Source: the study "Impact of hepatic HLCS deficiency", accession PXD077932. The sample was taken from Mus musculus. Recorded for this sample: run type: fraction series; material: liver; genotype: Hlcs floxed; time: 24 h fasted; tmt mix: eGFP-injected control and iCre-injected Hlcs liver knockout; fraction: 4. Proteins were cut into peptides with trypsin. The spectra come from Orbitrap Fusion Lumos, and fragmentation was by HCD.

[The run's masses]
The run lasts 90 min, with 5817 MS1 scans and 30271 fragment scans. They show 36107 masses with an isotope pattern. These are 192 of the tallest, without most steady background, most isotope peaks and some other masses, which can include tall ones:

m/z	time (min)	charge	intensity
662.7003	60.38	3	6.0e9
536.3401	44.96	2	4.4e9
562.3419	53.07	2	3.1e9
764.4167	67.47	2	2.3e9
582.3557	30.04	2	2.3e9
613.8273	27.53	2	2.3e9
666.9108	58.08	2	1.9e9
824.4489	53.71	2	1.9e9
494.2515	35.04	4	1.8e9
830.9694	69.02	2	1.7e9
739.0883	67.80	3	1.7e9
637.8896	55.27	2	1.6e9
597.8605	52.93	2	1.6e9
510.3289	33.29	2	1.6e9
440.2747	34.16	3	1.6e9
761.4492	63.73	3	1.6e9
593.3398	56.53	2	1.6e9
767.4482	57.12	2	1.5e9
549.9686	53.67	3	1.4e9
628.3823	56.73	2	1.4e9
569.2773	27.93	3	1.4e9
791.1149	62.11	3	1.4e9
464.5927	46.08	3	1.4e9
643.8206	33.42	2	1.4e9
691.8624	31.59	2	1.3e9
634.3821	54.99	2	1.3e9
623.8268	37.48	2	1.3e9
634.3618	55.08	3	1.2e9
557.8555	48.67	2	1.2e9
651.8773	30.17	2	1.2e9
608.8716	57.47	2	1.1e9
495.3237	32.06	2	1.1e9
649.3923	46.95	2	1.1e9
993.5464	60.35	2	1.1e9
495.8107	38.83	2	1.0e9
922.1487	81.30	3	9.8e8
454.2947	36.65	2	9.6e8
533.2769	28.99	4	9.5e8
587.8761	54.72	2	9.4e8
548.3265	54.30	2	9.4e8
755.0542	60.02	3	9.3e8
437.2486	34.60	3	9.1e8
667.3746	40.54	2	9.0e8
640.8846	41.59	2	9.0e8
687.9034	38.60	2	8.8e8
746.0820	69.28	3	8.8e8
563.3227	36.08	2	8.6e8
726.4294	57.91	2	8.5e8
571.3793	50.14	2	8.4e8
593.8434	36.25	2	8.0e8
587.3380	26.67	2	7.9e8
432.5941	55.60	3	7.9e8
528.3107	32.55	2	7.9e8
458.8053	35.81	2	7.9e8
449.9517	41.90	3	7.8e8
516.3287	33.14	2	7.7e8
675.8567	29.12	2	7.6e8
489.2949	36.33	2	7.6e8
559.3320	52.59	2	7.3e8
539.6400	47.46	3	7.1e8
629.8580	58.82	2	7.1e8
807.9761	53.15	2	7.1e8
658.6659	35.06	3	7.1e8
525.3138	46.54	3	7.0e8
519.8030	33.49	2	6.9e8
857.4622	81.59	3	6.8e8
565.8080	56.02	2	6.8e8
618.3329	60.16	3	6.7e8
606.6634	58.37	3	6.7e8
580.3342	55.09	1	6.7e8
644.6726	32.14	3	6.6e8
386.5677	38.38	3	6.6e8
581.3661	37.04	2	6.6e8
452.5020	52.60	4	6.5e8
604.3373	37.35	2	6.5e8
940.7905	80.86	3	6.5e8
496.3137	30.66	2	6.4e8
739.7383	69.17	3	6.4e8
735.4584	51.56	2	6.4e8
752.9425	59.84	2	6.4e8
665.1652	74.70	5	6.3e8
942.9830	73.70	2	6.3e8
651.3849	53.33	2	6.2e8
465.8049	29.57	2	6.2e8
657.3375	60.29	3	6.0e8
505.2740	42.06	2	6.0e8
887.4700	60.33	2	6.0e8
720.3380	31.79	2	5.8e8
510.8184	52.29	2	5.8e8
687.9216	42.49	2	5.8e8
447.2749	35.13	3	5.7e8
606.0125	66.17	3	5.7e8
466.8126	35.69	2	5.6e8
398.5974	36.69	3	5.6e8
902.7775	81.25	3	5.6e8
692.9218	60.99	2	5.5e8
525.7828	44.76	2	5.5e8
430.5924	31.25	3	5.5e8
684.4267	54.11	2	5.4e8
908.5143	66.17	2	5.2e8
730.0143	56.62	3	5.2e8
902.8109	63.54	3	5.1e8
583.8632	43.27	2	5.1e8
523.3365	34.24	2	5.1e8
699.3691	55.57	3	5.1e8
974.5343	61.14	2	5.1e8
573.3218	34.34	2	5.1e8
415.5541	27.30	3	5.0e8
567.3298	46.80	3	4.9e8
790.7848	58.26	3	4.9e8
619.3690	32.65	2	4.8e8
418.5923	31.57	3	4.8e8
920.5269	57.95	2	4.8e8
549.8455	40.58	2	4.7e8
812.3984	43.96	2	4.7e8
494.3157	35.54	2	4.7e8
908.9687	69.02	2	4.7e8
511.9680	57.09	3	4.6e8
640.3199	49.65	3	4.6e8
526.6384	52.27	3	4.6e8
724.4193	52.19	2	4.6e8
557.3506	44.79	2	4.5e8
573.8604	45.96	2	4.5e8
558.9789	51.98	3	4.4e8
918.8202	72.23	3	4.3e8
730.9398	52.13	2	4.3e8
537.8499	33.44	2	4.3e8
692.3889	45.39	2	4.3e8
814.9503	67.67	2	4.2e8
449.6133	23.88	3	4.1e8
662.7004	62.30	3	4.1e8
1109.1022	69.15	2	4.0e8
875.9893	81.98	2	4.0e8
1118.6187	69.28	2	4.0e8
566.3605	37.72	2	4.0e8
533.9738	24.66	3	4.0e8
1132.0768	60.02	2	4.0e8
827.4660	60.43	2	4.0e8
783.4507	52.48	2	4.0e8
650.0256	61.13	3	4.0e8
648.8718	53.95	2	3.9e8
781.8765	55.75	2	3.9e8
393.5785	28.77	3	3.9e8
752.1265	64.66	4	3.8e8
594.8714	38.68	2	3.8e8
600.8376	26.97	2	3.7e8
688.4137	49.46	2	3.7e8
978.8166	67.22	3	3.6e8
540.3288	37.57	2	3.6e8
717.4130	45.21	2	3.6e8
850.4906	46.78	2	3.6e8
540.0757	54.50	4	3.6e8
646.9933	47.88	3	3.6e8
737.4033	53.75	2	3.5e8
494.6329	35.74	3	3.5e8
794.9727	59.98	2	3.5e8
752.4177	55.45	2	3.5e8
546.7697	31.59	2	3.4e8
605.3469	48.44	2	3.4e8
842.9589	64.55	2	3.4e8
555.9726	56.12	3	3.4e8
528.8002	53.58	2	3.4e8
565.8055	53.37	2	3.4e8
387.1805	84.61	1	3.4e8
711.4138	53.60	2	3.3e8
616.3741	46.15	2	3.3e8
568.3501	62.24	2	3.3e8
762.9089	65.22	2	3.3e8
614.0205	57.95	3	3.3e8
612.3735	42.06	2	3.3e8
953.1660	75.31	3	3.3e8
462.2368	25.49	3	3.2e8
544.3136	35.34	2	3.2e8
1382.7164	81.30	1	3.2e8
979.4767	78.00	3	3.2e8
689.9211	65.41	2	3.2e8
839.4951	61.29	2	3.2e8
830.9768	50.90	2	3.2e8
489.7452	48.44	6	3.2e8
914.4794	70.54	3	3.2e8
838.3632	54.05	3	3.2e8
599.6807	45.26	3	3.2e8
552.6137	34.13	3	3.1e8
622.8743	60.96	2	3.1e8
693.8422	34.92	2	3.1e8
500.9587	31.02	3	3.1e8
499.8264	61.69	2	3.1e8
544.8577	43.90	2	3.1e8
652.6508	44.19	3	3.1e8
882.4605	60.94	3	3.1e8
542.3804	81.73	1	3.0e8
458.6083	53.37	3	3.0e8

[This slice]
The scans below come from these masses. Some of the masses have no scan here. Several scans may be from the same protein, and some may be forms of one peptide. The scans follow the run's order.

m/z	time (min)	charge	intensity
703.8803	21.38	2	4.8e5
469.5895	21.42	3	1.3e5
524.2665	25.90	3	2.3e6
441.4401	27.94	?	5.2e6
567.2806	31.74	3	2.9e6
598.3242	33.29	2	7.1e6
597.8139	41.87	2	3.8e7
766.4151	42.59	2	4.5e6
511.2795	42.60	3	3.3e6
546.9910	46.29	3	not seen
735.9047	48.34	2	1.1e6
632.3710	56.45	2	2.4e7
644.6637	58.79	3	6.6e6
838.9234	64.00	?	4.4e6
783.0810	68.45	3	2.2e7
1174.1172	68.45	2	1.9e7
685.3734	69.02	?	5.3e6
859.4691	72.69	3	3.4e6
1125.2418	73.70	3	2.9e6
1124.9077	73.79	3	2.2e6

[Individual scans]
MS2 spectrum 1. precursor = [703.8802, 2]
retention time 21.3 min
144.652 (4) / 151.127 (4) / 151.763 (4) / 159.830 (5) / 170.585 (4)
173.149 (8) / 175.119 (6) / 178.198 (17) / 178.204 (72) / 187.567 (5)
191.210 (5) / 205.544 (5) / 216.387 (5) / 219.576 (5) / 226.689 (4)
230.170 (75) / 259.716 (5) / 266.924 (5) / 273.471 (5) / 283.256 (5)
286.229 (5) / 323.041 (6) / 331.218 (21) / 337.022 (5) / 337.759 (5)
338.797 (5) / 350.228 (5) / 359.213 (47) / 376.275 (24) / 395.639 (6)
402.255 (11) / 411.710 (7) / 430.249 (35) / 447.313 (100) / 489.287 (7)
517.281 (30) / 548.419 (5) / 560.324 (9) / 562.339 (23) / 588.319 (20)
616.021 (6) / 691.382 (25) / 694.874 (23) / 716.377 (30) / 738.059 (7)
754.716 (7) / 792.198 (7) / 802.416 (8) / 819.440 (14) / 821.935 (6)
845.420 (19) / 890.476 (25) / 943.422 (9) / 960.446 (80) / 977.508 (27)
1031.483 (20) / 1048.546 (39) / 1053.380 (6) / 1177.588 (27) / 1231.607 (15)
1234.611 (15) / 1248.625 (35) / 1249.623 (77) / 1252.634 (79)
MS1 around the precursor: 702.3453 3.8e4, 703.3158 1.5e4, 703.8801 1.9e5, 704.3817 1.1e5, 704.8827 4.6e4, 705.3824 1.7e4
Peptide call: [+229.1629]-EASAQEDAK[+229.1629], 99%
Fragment ions: 230.170 (intact tag) | 331.218 (a_1) | 359.213 (b_1) | 376.275 (y_1) | 402.255 (a_2) | 430.249 (b_2) | 447.313 (y_2) | 489.287 (a_3) | 517.281 (b_3) | 560.324 (a_4) | 562.339 (y_3) | 588.319 (b_4) | 691.382 (y_4) | 694.874 (p-18(2+)) | 716.377 (b_5) | 802.416 (y_5-17) | 819.440 (y_5) | 845.420 (b_6) | 890.476 (y_6) | 943.422 (b_7-17) | 960.446 (b_7) | 977.508 (y_7) | 1031.483 (b_8) | 1048.546 (y_8)

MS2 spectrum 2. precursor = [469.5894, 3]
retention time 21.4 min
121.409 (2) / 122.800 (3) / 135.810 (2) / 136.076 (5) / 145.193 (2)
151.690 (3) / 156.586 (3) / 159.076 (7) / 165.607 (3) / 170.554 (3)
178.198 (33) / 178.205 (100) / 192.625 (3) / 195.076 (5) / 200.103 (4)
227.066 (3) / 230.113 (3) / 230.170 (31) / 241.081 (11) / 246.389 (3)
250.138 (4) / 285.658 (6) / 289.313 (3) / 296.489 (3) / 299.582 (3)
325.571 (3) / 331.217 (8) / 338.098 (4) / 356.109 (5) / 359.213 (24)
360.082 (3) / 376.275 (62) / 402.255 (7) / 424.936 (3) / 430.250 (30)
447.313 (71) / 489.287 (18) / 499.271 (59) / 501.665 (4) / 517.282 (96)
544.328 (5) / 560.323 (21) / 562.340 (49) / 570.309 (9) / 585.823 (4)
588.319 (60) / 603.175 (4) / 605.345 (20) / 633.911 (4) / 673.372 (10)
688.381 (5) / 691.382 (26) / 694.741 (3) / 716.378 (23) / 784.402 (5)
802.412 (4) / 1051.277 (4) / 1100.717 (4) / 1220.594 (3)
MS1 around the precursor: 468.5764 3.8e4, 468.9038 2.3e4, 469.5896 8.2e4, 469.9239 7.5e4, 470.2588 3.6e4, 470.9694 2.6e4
Same neutral mass as scan 1, at another charge and at about the same time. Shared peaks include that scan's b_2, b_3, b_4, b_5, y_1, y_2, y_3 and y_4.
Peptide call: [+229.1629]-EASAQEDAK[+229.1629], 99%
Fragment ions: 159.076 (internal AS) | 200.103 (internal AQ) | 230.113 (internal ASA) | 230.170 (intact tag) | 331.217 (a_1) | 359.213 (b_1) | 376.275 (y_1) | 402.255 (a_2) | 430.250 (b_2) | 447.313 (y_2) | 489.287 (a_3) | 499.271 (b_3-18) | 517.282 (b_3) | 544.328 (y_3-18) | 560.323 (a_4) | 562.340 (y_3) | 570.309 (b_4-18) | 588.319 (b_4) | 673.372 (y_4-18) | 688.381 (a_5) | 691.382 (y_4) | 716.378 (b_5) | 802.412 (y_5-17)

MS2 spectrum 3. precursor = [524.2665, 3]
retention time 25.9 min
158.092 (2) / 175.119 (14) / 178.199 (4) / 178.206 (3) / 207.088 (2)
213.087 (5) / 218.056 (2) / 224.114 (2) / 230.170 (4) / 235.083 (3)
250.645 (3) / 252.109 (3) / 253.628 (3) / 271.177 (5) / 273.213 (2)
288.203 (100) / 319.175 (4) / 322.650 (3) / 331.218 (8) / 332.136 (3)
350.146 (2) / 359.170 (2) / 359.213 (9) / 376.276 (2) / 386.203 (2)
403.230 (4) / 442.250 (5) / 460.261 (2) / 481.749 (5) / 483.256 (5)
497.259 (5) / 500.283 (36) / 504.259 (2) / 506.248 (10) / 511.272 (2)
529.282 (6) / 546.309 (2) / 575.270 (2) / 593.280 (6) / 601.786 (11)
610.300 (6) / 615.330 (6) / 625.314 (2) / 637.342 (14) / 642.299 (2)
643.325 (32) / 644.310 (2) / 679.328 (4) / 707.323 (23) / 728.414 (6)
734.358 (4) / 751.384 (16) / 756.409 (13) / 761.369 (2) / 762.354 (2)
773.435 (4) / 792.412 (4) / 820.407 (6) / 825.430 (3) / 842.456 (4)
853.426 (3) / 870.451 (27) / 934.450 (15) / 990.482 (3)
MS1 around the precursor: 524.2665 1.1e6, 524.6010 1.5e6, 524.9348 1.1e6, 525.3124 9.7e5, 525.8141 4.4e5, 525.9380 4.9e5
Peptide call: [+229.1629]-EM[+15.9949]SNINHPDIR, 99%
Fragment ions: 158.092 (y_1-17) | 175.119 (y_1) | 213.087 (internal PD) | 224.114 (internal NH-28) | 230.170 (intact tag) | 250.645 (y_4(2+)) | 252.109 (internal NH) | 271.177 (y_2-17) | 288.203 (y_2) | 319.175 (y_5(2+)) | 331.218 (a_1) | 350.146 (internal HPD) | 359.213 (b_1) | 386.203 (y_3-17) | 403.230 (y_3) | 442.250 (b_2-64) | 483.256 (y_4-17) | 500.283 (y_4) | 506.248 (b_2) | 529.282 (b_3-64) | 575.270 (b_3-18) | 593.280 (b_3) | 637.342 (y_5) | 642.299 (b_9(2+)) | 643.325 (b_4-64) | 679.328 (a_4) | 707.323 (b_4) | 734.358 (y_6-17) | 751.384 (y_6) | 756.409 (b_5-64) | 792.412 (a_5) | 820.407 (b_5) | 870.451 (b_6-64) | 934.450 (b_6)

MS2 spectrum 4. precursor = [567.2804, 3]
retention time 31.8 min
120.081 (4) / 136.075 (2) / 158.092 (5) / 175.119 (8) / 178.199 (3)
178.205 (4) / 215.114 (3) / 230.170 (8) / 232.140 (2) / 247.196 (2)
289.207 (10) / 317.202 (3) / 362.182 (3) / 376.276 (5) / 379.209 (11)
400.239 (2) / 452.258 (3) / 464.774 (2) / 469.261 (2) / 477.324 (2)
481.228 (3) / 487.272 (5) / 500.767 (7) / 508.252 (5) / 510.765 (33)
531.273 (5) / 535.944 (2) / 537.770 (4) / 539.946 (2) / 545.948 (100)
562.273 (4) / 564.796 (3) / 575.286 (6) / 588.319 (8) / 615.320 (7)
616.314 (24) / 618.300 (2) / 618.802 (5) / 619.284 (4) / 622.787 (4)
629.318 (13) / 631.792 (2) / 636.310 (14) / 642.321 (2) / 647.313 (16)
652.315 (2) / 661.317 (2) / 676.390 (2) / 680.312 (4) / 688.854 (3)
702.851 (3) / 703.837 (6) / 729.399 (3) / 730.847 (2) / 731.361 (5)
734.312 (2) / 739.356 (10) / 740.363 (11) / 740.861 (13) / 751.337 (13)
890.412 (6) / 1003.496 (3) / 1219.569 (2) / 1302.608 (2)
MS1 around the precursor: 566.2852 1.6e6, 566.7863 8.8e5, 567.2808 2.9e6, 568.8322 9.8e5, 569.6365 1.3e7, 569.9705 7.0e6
Peptide call: [+229.1629]-SM[+15.9949]SELRDQEFGR, 99%
Fragment ions: 120.081 (immonium F) | 158.092 (y_1-17) | 175.119 (y_1) | 215.114 (y_2-17) | 230.170 (intact tag) | 232.140 (y_2) | 289.207 (a_1) | 317.202 (b_1) | 362.182 (y_3-17) | 379.209 (y_3) | 400.239 (b_2-64) | 487.272 (b_3-64) | 508.252 (y_4) | 510.765 (y_8(2+)) | 545.948 (p-64(3+)) | 575.286 (y_9(2+)) | 616.314 (b_4-64) | 618.300 (y_5-18) | 618.802 (y_10(2+)) | 619.284 (y_5-17) | 636.310 (y_5) | 652.315 (b_9-18(2+)) | 661.317 (b_9(2+)) | 680.312 (b_4) | 729.399 (b_5-64) | 734.312 (y_6-17) | 751.337 (y_6) | 890.412 (y_7-17) | 1003.496 (y_8-17) | 1219.569 (y_10-17)

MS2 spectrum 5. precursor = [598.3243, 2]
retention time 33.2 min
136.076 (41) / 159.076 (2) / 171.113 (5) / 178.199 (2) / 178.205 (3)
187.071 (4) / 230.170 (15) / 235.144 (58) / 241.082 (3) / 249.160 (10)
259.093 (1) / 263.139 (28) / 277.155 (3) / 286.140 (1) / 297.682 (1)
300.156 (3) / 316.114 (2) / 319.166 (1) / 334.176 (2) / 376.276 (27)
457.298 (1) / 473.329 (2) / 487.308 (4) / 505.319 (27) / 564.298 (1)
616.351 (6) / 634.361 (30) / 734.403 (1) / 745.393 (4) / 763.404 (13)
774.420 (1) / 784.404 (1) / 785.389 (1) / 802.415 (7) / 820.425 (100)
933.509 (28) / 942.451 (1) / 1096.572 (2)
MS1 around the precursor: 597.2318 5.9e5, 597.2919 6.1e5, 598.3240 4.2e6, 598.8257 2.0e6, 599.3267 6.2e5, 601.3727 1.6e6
Peptide call: VYIGEEEK[+229.1629], 99%
Fragment ions: 136.076 (immonium Y) | 159.076 (internal GE-28) | 171.113 (internal IG) | 187.071 (internal GE) | 230.170 (intact tag) | 235.144 (a_2) | 241.082 (internal EE-18) | 249.160 (internal YI-28) | 259.093 (internal EE) | 263.139 (b_2) | 277.155 (internal YI) | 300.156 (internal IGE) | 316.114 (internal GEE) | 334.176 (internal YIG) | 376.276 (y_1) | 487.308 (y_2-18) | 505.319 (y_2) | 616.351 (y_3-18) | 634.361 (y_3) | 745.393 (y_4-18) | 763.404 (y_4) | 802.415 (y_5-18) | 820.425 (y_5) | 933.509 (y_6) | 1096.572 (y_7)

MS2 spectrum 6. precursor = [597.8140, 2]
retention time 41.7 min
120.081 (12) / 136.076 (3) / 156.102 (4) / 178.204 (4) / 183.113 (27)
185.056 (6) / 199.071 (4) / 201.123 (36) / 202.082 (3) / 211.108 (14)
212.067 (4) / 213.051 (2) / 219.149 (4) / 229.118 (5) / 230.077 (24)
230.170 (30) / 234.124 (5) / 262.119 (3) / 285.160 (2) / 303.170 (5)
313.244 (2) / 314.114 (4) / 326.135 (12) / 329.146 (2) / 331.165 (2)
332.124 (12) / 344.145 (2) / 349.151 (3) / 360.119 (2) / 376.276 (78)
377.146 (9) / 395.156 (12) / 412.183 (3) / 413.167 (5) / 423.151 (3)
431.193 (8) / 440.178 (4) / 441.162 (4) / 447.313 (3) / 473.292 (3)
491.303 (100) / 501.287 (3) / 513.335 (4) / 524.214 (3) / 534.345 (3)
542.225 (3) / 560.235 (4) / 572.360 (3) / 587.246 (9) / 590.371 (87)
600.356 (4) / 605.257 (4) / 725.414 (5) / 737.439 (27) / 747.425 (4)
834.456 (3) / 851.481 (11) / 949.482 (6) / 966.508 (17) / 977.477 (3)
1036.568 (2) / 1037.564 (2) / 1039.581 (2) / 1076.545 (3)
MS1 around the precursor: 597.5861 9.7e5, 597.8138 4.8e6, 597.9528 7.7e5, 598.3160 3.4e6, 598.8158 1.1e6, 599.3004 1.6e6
Peptide call: EVDNFVDK[+229.1629], 99%
Fragment ions: 120.081 (immonium F) | 201.123 (a_2) | 202.082 (internal DN-28) | 211.108 (b_2-18) | 229.118 (b_2) | 230.077 (internal DN) | 230.170 (intact tag) | 234.124 (internal NF-28) | 262.119 (internal NF) | 326.135 (b_3-18) | 329.146 (internal VDN) | 344.145 (b_3) | 376.276 (y_1) | 377.146 (internal DNF) | 440.178 (b_4-18) | 441.162 (b_4-17) | 473.292 (y_2-18) | 491.303 (y_2) | 572.360 (y_3-18) | 587.246 (b_5-18) | 590.371 (y_3) | 605.257 (b_5) | 737.439 (y_4) | 834.456 (y_5-17) | 851.481 (y_5) | 949.482 (y_6-17) | 966.508 (y_6)

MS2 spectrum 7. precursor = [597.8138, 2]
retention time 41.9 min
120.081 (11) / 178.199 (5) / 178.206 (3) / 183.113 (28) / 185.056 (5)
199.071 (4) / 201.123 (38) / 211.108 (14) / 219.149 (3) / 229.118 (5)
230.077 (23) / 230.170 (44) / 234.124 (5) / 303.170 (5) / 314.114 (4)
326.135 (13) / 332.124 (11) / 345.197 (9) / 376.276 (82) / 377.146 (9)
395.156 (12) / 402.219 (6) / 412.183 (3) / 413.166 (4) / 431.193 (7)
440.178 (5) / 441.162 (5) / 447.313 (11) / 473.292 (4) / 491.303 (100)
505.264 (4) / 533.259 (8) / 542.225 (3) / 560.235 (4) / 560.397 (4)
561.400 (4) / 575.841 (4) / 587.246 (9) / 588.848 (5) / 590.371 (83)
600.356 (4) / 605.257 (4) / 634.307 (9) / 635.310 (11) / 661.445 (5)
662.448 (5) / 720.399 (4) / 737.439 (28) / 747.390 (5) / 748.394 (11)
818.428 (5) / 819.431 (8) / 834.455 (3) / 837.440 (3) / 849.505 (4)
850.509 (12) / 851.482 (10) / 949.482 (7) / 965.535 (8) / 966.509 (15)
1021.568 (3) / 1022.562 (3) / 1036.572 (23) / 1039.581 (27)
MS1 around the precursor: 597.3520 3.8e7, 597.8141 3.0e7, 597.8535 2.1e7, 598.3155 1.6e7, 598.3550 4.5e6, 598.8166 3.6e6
The same precursor as scan 6 and at about the same time. The peaks in common include scan 6's b_2, b_5, y_1, y_2, y_3, y_4, y_5 and y_6.
Peptide call: EVDNFVDK[+229.1629], 99%
Fragment ions: 120.081 (immonium F) | 201.123 (a_2) | 211.108 (b_2-18) | 229.118 (b_2) | 230.077 (internal DN) | 230.170 (intact tag) | 326.135 (b_3-18) | 376.276 (y_1) | 377.146 (internal DNF) | 440.178 (b_4-18) | 441.162 (b_4-17) | 473.292 (y_2-18) | 491.303 (y_2) | 587.246 (b_5-18) | 590.371 (y_3) | 605.257 (b_5) | 737.439 (y_4) | 834.455 (y_5-17) | 851.482 (y_5) | 949.482 (y_6-17) | 966.509 (y_6)

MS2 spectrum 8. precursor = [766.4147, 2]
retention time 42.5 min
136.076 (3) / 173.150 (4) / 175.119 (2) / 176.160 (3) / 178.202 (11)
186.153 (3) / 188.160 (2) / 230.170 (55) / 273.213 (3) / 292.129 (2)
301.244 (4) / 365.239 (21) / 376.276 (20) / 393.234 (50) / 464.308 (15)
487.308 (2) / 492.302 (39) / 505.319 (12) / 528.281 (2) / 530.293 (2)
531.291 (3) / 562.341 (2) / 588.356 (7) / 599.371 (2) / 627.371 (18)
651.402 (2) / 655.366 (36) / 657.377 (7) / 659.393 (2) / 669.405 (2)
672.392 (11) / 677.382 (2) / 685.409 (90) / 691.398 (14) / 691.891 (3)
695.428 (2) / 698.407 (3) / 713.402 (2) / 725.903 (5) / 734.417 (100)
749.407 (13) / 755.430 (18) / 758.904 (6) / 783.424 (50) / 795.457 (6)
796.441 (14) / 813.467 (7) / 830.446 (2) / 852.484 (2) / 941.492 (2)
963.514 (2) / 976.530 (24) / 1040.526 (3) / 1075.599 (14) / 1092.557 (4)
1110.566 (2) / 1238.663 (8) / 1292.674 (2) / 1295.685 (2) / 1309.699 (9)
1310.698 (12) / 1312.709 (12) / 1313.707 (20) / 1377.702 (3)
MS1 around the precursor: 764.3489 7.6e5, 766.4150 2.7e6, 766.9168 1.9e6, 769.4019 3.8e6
Peptide call: [+229.1629]-YVYQPM[+15.9949]EK[+229.1629], 99%
Fragment ions: 136.076 (immonium Y) | 230.170 (intact tag) | 365.239 (a_1) | 376.276 (y_1) | 393.234 (b_1) | 464.308 (a_2) | 487.308 (y_2-18) | 492.302 (b_2) | 505.319 (y_2) | 588.356 (y_3-64) | 627.371 (a_3) | 655.366 (b_3) | 685.409 (y_4-64) | 734.417 (p-64(2+)) | 749.407 (y_4) | 755.430 (a_4) | 783.424 (b_4) | 813.467 (y_5-64) | 963.514 (b_6-64) | 976.530 (y_6-64) | 1040.526 (y_6) | 1075.599 (y_7-64) | 1092.557 (b_7-64)

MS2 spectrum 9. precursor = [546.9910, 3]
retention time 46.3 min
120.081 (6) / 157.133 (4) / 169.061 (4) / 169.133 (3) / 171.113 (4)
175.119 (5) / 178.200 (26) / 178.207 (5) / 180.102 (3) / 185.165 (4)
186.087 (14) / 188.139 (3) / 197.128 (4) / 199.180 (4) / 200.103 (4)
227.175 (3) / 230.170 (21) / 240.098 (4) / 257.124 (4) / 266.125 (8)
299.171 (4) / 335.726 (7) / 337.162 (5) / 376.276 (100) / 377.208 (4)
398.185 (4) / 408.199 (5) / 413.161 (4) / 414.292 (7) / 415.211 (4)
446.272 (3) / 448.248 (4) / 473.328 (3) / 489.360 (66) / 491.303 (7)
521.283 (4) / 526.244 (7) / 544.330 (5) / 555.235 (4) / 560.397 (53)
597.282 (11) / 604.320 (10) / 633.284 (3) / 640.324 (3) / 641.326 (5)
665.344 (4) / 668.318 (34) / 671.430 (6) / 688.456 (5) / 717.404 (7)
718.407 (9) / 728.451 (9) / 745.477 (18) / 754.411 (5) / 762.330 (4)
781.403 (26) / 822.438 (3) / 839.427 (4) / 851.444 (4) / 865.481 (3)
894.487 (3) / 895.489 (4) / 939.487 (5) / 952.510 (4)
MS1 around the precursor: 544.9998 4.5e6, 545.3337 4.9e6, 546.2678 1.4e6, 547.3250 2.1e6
Peptide call: LM[+15.9949]HQAALLGQALK[+229.1629], 95%
Fragment ions: 171.113 (internal LG) | 186.087 (internal GQ) | 197.128 (b_2-64) | 199.180 (internal LL-28) | 200.103 (internal QA) | 227.175 (internal LL) | 230.170 (intact tag) | 257.124 (internal GQA) | 266.125 (internal HQ) | 299.171 (internal LGQ) | 337.162 (internal HQA) | 376.276 (y_1) | 398.185 (b_3) | 408.199 (internal HQAA) | 413.161 (internal M[+15.9949]HQ) | 489.360 (y_2) | 526.244 (b_4) | 560.397 (y_3) | 597.282 (b_5) | 604.320 (b_6-64) | 640.324 (a_6) | 668.318 (b_6) | 671.430 (y_4-17) | 688.456 (y_4) | 717.404 (b_7-64) | 728.451 (y_5-17) | 745.477 (y_5) | 781.403 (b_7) | 894.487 (b_8)

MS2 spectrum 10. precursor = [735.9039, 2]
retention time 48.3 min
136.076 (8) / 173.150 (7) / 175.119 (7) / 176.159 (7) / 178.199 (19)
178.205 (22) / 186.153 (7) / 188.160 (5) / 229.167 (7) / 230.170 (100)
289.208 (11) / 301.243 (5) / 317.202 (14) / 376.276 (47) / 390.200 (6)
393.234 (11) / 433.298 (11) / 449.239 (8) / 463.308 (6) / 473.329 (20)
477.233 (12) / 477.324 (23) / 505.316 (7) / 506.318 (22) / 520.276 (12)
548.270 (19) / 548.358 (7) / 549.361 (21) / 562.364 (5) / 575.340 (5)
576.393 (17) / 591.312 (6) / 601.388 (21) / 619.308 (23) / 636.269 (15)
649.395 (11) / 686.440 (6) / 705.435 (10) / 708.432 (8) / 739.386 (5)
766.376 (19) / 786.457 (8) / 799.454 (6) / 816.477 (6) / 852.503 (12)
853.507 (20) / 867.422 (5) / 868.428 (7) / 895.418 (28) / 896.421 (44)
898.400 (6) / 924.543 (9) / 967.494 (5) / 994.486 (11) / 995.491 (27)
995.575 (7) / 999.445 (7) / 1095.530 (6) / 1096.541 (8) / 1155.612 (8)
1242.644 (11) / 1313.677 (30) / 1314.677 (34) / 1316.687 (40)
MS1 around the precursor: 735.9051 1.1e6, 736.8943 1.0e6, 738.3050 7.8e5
Peptide call: [+229.1629]-SC[+57.0215]AAFEVTK[+229.1629], 99%
Fragment ions: 230.170 (intact tag) | 289.208 (a_1) | 317.202 (b_1) | 376.276 (y_1) | 449.239 (a_2) | 477.233 (b_2) | 477.324 (y_2) | 520.276 (a_3) | 548.270 (b_3) | 576.393 (y_3) | 591.312 (a_4) | 619.308 (b_4) | 705.435 (y_4) | 766.376 (b_5) | 852.503 (y_5) | 867.422 (a_6) | 895.418 (b_6) | 994.486 (b_7) | 1095.530 (b_8)

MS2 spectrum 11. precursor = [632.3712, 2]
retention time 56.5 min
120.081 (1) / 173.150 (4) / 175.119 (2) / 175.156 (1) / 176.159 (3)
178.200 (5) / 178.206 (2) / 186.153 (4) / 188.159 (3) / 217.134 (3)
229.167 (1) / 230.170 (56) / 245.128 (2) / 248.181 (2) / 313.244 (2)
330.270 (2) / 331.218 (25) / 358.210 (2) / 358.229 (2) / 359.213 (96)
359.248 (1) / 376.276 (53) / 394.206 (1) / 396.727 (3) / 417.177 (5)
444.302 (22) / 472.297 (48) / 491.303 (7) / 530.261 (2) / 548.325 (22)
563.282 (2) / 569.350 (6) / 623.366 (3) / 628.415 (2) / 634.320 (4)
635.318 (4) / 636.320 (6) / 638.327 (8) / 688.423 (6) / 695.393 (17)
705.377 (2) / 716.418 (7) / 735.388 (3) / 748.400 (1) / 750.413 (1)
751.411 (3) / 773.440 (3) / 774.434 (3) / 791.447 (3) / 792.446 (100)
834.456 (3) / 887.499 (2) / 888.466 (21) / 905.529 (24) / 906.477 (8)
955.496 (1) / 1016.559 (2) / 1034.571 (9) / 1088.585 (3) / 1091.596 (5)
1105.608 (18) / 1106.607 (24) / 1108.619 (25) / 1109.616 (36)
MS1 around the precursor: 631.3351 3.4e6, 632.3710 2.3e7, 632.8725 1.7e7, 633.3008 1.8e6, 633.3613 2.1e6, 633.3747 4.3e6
Peptide call: [+229.1629]-ELPFGDK[+229.1629], 99%
Fragment ions: 120.081 (immonium F) | 217.134 (internal PF-28) | 230.170 (intact tag) | 245.128 (internal PF) | 331.218 (a_1) | 358.210 (internal LPF) | 359.213 (b_1) | 359.248 (y_1-17) | 376.276 (y_1) | 396.727 (y_5(2+)) | 417.177 (internal PFGD) | 444.302 (a_2) | 472.297 (b_2) | 491.303 (y_2) | 548.325 (y_3) | 569.350 (b_3) | 623.366 (p-18(2+)) | 688.423 (a_4) | 695.393 (y_4) | 716.418 (b_4) | 773.440 (b_5) | 774.434 (y_5-18) | 792.446 (y_5) | 888.466 (b_6) | 905.529 (y_6)
Another precursor seems to contribute: [+229.1629]-FSGDVVLAAR, charge 2, m/z 632.37; its peaks: 175.119 (y_1) | 628.415 (y_6) | 636.320 (b_4) | 735.388 (b_5) | 834.456 (b_6) | 887.499 (y_9)

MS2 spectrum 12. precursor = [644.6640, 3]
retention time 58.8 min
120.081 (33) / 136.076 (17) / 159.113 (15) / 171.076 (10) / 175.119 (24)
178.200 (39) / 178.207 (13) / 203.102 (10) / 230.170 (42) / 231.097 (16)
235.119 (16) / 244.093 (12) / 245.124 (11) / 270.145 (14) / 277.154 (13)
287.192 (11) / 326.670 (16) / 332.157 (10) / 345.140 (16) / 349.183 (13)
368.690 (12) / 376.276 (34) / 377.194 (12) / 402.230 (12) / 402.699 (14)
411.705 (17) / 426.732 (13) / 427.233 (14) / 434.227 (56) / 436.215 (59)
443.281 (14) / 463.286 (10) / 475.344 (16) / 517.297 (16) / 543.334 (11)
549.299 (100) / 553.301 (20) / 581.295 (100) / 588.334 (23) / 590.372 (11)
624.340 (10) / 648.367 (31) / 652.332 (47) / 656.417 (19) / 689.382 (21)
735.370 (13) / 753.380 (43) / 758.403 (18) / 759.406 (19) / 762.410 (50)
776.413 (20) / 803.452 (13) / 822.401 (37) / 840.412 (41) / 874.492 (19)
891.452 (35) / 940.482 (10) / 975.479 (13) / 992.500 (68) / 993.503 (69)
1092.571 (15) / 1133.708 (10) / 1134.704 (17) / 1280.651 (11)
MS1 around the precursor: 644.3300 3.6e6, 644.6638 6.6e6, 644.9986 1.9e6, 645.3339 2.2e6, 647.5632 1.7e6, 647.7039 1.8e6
Peptide call: [+229.1629]-GM[+15.9949]FATSVTENVLSSSR via the M+1 peak, 99%
Fragment ions: 120.081 (immonium F) | 175.119 (y_1) | 203.102 (internal TE-28) | 230.170 (intact tag) | 231.097 (internal TE) | 244.093 (internal EN) | 245.124 (y_2-17) | 287.192 (b_1) | 332.157 (y_3-17) | 345.140 (internal TEN) | 349.183 (y_3) | 434.227 (b_2) | 436.215 (y_4) | 517.297 (b_3-64) | 549.299 (y_5) | 553.301 (a_3) | 581.295 (b_3) | 588.334 (b_4-64) | 624.340 (a_4) | 648.367 (y_6) | 652.332 (b_4) | 689.382 (b_5-64) | 735.370 (b_5-18) | 753.380 (b_5) | 762.410 (y_7) | 776.413 (b_6-64) | 822.401 (b_6-18) | 840.412 (b_6) | 891.452 (y_8) | 975.479 (y_9-17) | 992.500 (y_9) | 993.503 (y_9+i)

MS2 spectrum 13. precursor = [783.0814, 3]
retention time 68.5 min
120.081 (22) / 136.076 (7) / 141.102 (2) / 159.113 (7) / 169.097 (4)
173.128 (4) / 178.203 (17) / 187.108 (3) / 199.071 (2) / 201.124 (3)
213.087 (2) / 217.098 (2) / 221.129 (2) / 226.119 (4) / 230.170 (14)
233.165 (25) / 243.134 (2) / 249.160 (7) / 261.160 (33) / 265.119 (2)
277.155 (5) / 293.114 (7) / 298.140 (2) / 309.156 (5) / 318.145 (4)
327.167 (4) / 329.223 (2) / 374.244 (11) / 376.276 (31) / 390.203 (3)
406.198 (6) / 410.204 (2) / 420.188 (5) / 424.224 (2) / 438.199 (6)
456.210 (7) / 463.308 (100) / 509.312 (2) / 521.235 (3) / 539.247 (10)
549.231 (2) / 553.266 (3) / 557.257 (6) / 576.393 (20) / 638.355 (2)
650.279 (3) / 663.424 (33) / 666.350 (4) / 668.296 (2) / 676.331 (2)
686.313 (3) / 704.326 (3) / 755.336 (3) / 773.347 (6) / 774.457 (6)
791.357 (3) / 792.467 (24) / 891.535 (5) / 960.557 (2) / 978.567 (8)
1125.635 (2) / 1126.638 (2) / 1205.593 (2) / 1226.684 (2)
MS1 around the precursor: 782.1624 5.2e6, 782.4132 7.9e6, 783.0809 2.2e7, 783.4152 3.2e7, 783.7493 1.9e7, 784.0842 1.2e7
Peptide call: LFLYEPAGTETFSVESISK[+229.1629], 99%
Fragment ions: 120.081 (immonium F) | 136.076 (immonium Y) | 141.102 (internal PA-28) | 159.113 (internal SV-28) | 169.097 (internal PA) | 173.128 (internal SI-28) | 187.108 (internal SV) | 201.124 (internal SI) | 226.119 (internal PAG) | 230.170 (intact tag) | 233.165 (a_2) | 249.160 (internal LY-28) | 261.160 (b_2) | 265.119 (internal YE-28) | 277.155 (internal LY) | 293.114 (internal YE) | 298.140 (internal EPA) | 327.167 (internal PAGT) | 374.244 (b_3) | 376.276 (y_1) | 406.198 (internal LYE) | 424.224 (internal FLY) | 456.210 (internal PAGTE) | 463.308 (y_2) | 553.266 (internal FLYE) | 557.257 (internal PAGTET) | 576.393 (y_3) | 638.355 (a_5) | 663.424 (y_4) | 666.350 (b_5) | 774.457 (y_5-18) | 792.467 (y_5) | 891.535 (y_6) | 960.557 (y_7-18) | 978.567 (y_7) | 1125.635 (y_8) | 1126.638 (y_8+i) | 1226.684 (y_9)

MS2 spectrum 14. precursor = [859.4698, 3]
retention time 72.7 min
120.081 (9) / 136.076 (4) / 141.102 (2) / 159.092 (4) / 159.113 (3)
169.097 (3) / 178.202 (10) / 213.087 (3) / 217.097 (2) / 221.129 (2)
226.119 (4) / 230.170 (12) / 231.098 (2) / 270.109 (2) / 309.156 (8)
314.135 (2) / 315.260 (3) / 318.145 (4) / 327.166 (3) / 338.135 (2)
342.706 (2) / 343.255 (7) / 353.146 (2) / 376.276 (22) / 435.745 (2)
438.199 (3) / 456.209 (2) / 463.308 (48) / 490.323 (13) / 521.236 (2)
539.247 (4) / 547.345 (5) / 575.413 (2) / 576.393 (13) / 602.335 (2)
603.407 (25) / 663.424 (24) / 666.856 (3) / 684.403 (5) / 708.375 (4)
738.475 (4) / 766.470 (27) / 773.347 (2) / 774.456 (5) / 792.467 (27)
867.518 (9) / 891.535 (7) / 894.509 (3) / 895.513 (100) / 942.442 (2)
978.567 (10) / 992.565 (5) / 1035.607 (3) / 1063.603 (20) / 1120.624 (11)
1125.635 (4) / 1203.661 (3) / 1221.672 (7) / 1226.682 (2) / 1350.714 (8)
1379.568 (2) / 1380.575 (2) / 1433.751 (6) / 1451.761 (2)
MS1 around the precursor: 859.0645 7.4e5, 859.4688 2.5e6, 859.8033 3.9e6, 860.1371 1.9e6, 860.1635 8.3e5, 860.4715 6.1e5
Against scan 13, this peptide measures about 229.17 Da heavier. Recurring here: scan 13's y_2, y_3, y_4, y_5, y_6, y_7, y_8 and y_9. Moved by the same mass: that scan's b_2 to 490.323, b_3 to 603.407, b_5 to 895.513.
Peptide call: [+229.1629]-LFLYEPAGTETFSVESISK[+229.1629], 99%
Fragment ions: 120.081 (immonium F) | 136.076 (immonium Y) | 141.102 (internal PA-28) | 169.097 (internal PA) | 213.087 (internal TE-18) | 226.119 (internal PAG) | 230.170 (intact tag) | 231.098 (internal TE) | 315.260 (a_1) | 327.166 (internal PAGT) | 343.255 (b_1) | 376.276 (y_1) | 456.209 (internal PAGTE) | 463.308 (y_2) | 490.323 (b_2) | 575.413 (a_3) | 576.393 (y_3) | 603.407 (b_3) | 663.424 (y_4) | 738.475 (a_4) | 766.470 (b_4) | 774.456 (y_5-18) | 792.467 (y_5) | 867.518 (a_5) | 891.535 (y_6) | 895.513 (b_5) | 978.567 (y_7) | 992.565 (b_6) | 1035.607 (a_7) | 1063.603 (b_7) | 1120.624 (b_8) | 1125.635 (y_8) | 1203.661 (b_9-18) | 1221.672 (b_9) | 1226.682 (y_9) | 1350.714 (b_10) | 1433.751 (b_11-18) | 1451.761 (b_11)

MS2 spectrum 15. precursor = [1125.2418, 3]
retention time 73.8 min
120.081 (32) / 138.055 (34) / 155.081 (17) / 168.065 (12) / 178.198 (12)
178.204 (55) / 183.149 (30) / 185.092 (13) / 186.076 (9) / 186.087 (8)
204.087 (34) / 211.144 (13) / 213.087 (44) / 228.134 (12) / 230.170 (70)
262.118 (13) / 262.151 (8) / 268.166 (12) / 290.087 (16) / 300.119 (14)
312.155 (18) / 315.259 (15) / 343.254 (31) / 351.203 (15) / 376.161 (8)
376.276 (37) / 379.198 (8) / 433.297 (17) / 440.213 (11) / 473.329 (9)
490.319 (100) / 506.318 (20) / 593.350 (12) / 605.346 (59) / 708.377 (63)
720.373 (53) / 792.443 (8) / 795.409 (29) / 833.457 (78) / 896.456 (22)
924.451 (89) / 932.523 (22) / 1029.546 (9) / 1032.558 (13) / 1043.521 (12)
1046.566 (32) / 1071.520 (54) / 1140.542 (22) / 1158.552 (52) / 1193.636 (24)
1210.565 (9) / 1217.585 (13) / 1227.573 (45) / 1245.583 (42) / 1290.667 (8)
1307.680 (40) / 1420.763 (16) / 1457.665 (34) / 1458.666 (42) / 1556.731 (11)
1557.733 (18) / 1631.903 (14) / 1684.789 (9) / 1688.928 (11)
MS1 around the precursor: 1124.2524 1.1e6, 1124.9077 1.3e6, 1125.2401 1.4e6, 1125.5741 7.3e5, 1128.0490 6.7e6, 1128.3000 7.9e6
Peptide call: [+229.1629]-IYSDSEFSSPDVQGPIINFNVLDDGGK[+229.1629] via the M+2 peak, 99%
Fragment ions: 120.081 (immonium F) | 155.081 (internal GP) | 183.149 (internal PI-28) | 185.092 (internal SP) | 186.087 (internal QG) | 211.144 (internal PI) | 213.087 (internal PD) | 228.134 (internal VQ) | 230.170 (intact tag) | 262.118 (internal NF) | 268.166 (internal GPI) | 300.119 (internal SPD) | 312.155 (internal PDV) | 315.259 (a_1) | 343.254 (b_1) | 376.161 (internal NFN) | 376.276 (y_1) | 433.297 (y_2) | 440.213 (internal PDVQ) | 490.319 (y_3) | 506.318 (b_2) | 593.350 (b_3) | 605.346 (y_4) | 708.377 (b_4) | 720.373 (y_5) | 795.409 (b_5) | 833.457 (y_6) | 896.456 (a_6) | 924.451 (b_6) | 932.523 (y_7) | 1029.546 (y_8-17) | 1043.521 (a_7) | 1046.566 (y_8) | 1071.520 (b_7) | 1140.542 (b_8-18) | 1158.552 (b_8) | 1193.636 (y_9) | 1217.585 (a_9) | 1227.573 (b_9-18) | 1245.583 (b_9) | 1307.680 (y_10) | 1420.763 (y_11) | 1457.665 (b_11) | 1458.666 (b_11+i) | 1556.731 (b_12) | 1557.733 (b_12+i) | 1684.789 (b_13)

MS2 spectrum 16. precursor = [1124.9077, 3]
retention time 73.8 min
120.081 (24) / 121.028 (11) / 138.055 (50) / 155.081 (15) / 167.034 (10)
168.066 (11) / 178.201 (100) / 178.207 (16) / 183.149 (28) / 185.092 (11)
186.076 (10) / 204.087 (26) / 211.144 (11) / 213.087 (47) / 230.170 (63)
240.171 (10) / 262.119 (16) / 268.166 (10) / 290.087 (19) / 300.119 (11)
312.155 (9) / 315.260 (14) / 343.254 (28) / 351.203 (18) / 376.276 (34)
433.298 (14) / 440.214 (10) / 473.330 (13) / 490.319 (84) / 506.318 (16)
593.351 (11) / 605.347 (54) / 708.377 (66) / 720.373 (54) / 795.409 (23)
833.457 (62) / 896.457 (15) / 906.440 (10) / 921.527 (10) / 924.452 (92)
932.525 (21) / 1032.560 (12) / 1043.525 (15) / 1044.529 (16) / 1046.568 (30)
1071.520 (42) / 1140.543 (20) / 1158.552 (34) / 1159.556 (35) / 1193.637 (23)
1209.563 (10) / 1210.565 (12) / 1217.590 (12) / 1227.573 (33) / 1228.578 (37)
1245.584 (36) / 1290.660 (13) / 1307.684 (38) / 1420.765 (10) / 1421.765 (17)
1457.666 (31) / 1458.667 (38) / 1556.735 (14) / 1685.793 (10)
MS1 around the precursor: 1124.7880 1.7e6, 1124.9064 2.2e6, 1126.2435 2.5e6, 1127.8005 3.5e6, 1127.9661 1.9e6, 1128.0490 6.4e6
Peptide call: [+229.1629]-IYSDSEFSSPDVQGPIINFNVLDDGGK[+229.1629] via the M+1 peak, 99%
Fragment ions: 120.081 (immonium F) | 155.081 (internal GP) | 183.149 (internal PI-28) | 185.092 (internal SP) | 211.144 (internal PI) | 213.087 (internal PD) | 230.170 (intact tag) | 262.119 (internal NF) | 268.166 (internal GPI) | 300.119 (internal SPD) | 312.155 (internal PDV) | 315.260 (a_1) | 343.254 (b_1) | 376.276 (y_1) | 433.298 (y_2) | 440.214 (internal PDVQ) | 490.319 (y_3) | 506.318 (b_2) | 593.351 (b_3) | 605.347 (y_4) | 708.377 (b_4) | 720.373 (y_5) | 795.409 (b_5) | 833.457 (y_6) | 896.457 (a_6) | 906.440 (b_6-18) | 924.452 (b_6) | 932.525 (y_7) | 1043.525 (a_7) | 1044.529 (a_7+i) | 1046.568 (y_8) | 1071.520 (b_7) | 1140.543 (b_8-18) | 1158.552 (b_8) | 1159.556 (b_8+i) | 1193.637 (y_9) | 1217.590 (a_9) | 1227.573 (b_9-18) | 1228.578 (b_9-18+i) | 1245.584 (b_9) | 1290.660 (y_10-17) | 1307.684 (y_10) | 1420.765 (y_11) | 1421.765 (y_11+i) | 1457.666 (b_11) | 1458.667 (b_11+i) | 1556.735 (b_12)

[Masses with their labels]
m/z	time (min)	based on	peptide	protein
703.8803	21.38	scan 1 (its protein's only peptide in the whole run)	[+229.1629]-EASAQEDAK[+229.1629]	Ermp1 (rests on one peptide)
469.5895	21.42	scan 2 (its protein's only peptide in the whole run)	[+229.1629]-EASAQEDAK[+229.1629]	Ermp1 (rests on one peptide)
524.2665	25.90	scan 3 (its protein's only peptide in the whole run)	[+229.1629]-EM[+15.9949]SNINHPDIR	Mon2 (rests on one peptide)
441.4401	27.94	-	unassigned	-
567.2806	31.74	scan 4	[+229.1629]-SM[+15.9949]SELRDQEFGR	Mocos
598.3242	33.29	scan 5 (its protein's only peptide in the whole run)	VYIGEEEK[+229.1629]	Pip4k2c (rests on one peptide)
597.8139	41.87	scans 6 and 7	EVDNFVDK[+229.1629]	Arcn1
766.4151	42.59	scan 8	[+229.1629]-YVYQPM[+15.9949]EK[+229.1629]	Arcn1
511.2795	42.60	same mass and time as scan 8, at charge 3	[+229.1629]-YVYQPM[+15.9949]EK[+229.1629]	Arcn1
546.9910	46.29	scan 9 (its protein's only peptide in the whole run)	LM[+15.9949]HQAALLGQALK[+229.1629]	Txnrd1 (rests on one peptide)
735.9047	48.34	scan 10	[+229.1629]-SC[+57.0215]AAFEVTK[+229.1629]	Mocos
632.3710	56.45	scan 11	[+229.1629]-ELPFGDK[+229.1629]	Csde1
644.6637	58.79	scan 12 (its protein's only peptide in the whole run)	[+229.1629]-GM[+15.9949]FATSVTENVLSSSR via the M+1 peak	Gpam (rests on one peptide)
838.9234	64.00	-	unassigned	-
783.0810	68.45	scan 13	LFLYEPAGTETFSVESISK[+229.1629]	Acy3
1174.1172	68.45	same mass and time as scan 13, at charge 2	LFLYEPAGTETFSVESISK[+229.1629]	Acy3
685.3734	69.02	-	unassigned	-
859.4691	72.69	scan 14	[+229.1629]-LFLYEPAGTETFSVESISK[+229.1629]	Acy3
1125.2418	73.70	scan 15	[+229.1629]-IYSDSEFSSPDVQGPIINFNVLDDGGK[+229.1629] via the M+2 peak	Mocos
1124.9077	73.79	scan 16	[+229.1629]-IYSDSEFSSPDVQGPIINFNVLDDGGK[+229.1629] via the M+1 peak	Mocos

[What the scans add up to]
- Scans 4, 10, 15 and 16: 3 peptides of Molybdenum cofactor sulfurase (Mocos, Q14CH1). These scans cover residues 34-45, 374-400 and 582-590 of its 862 residues.
- Scans 6, 7 and 8: 2 peptides of Coatomer subunit delta (Arcn1, Q5XJY5). These scans cover residues 56-63 and 234-241 of its 511 residues.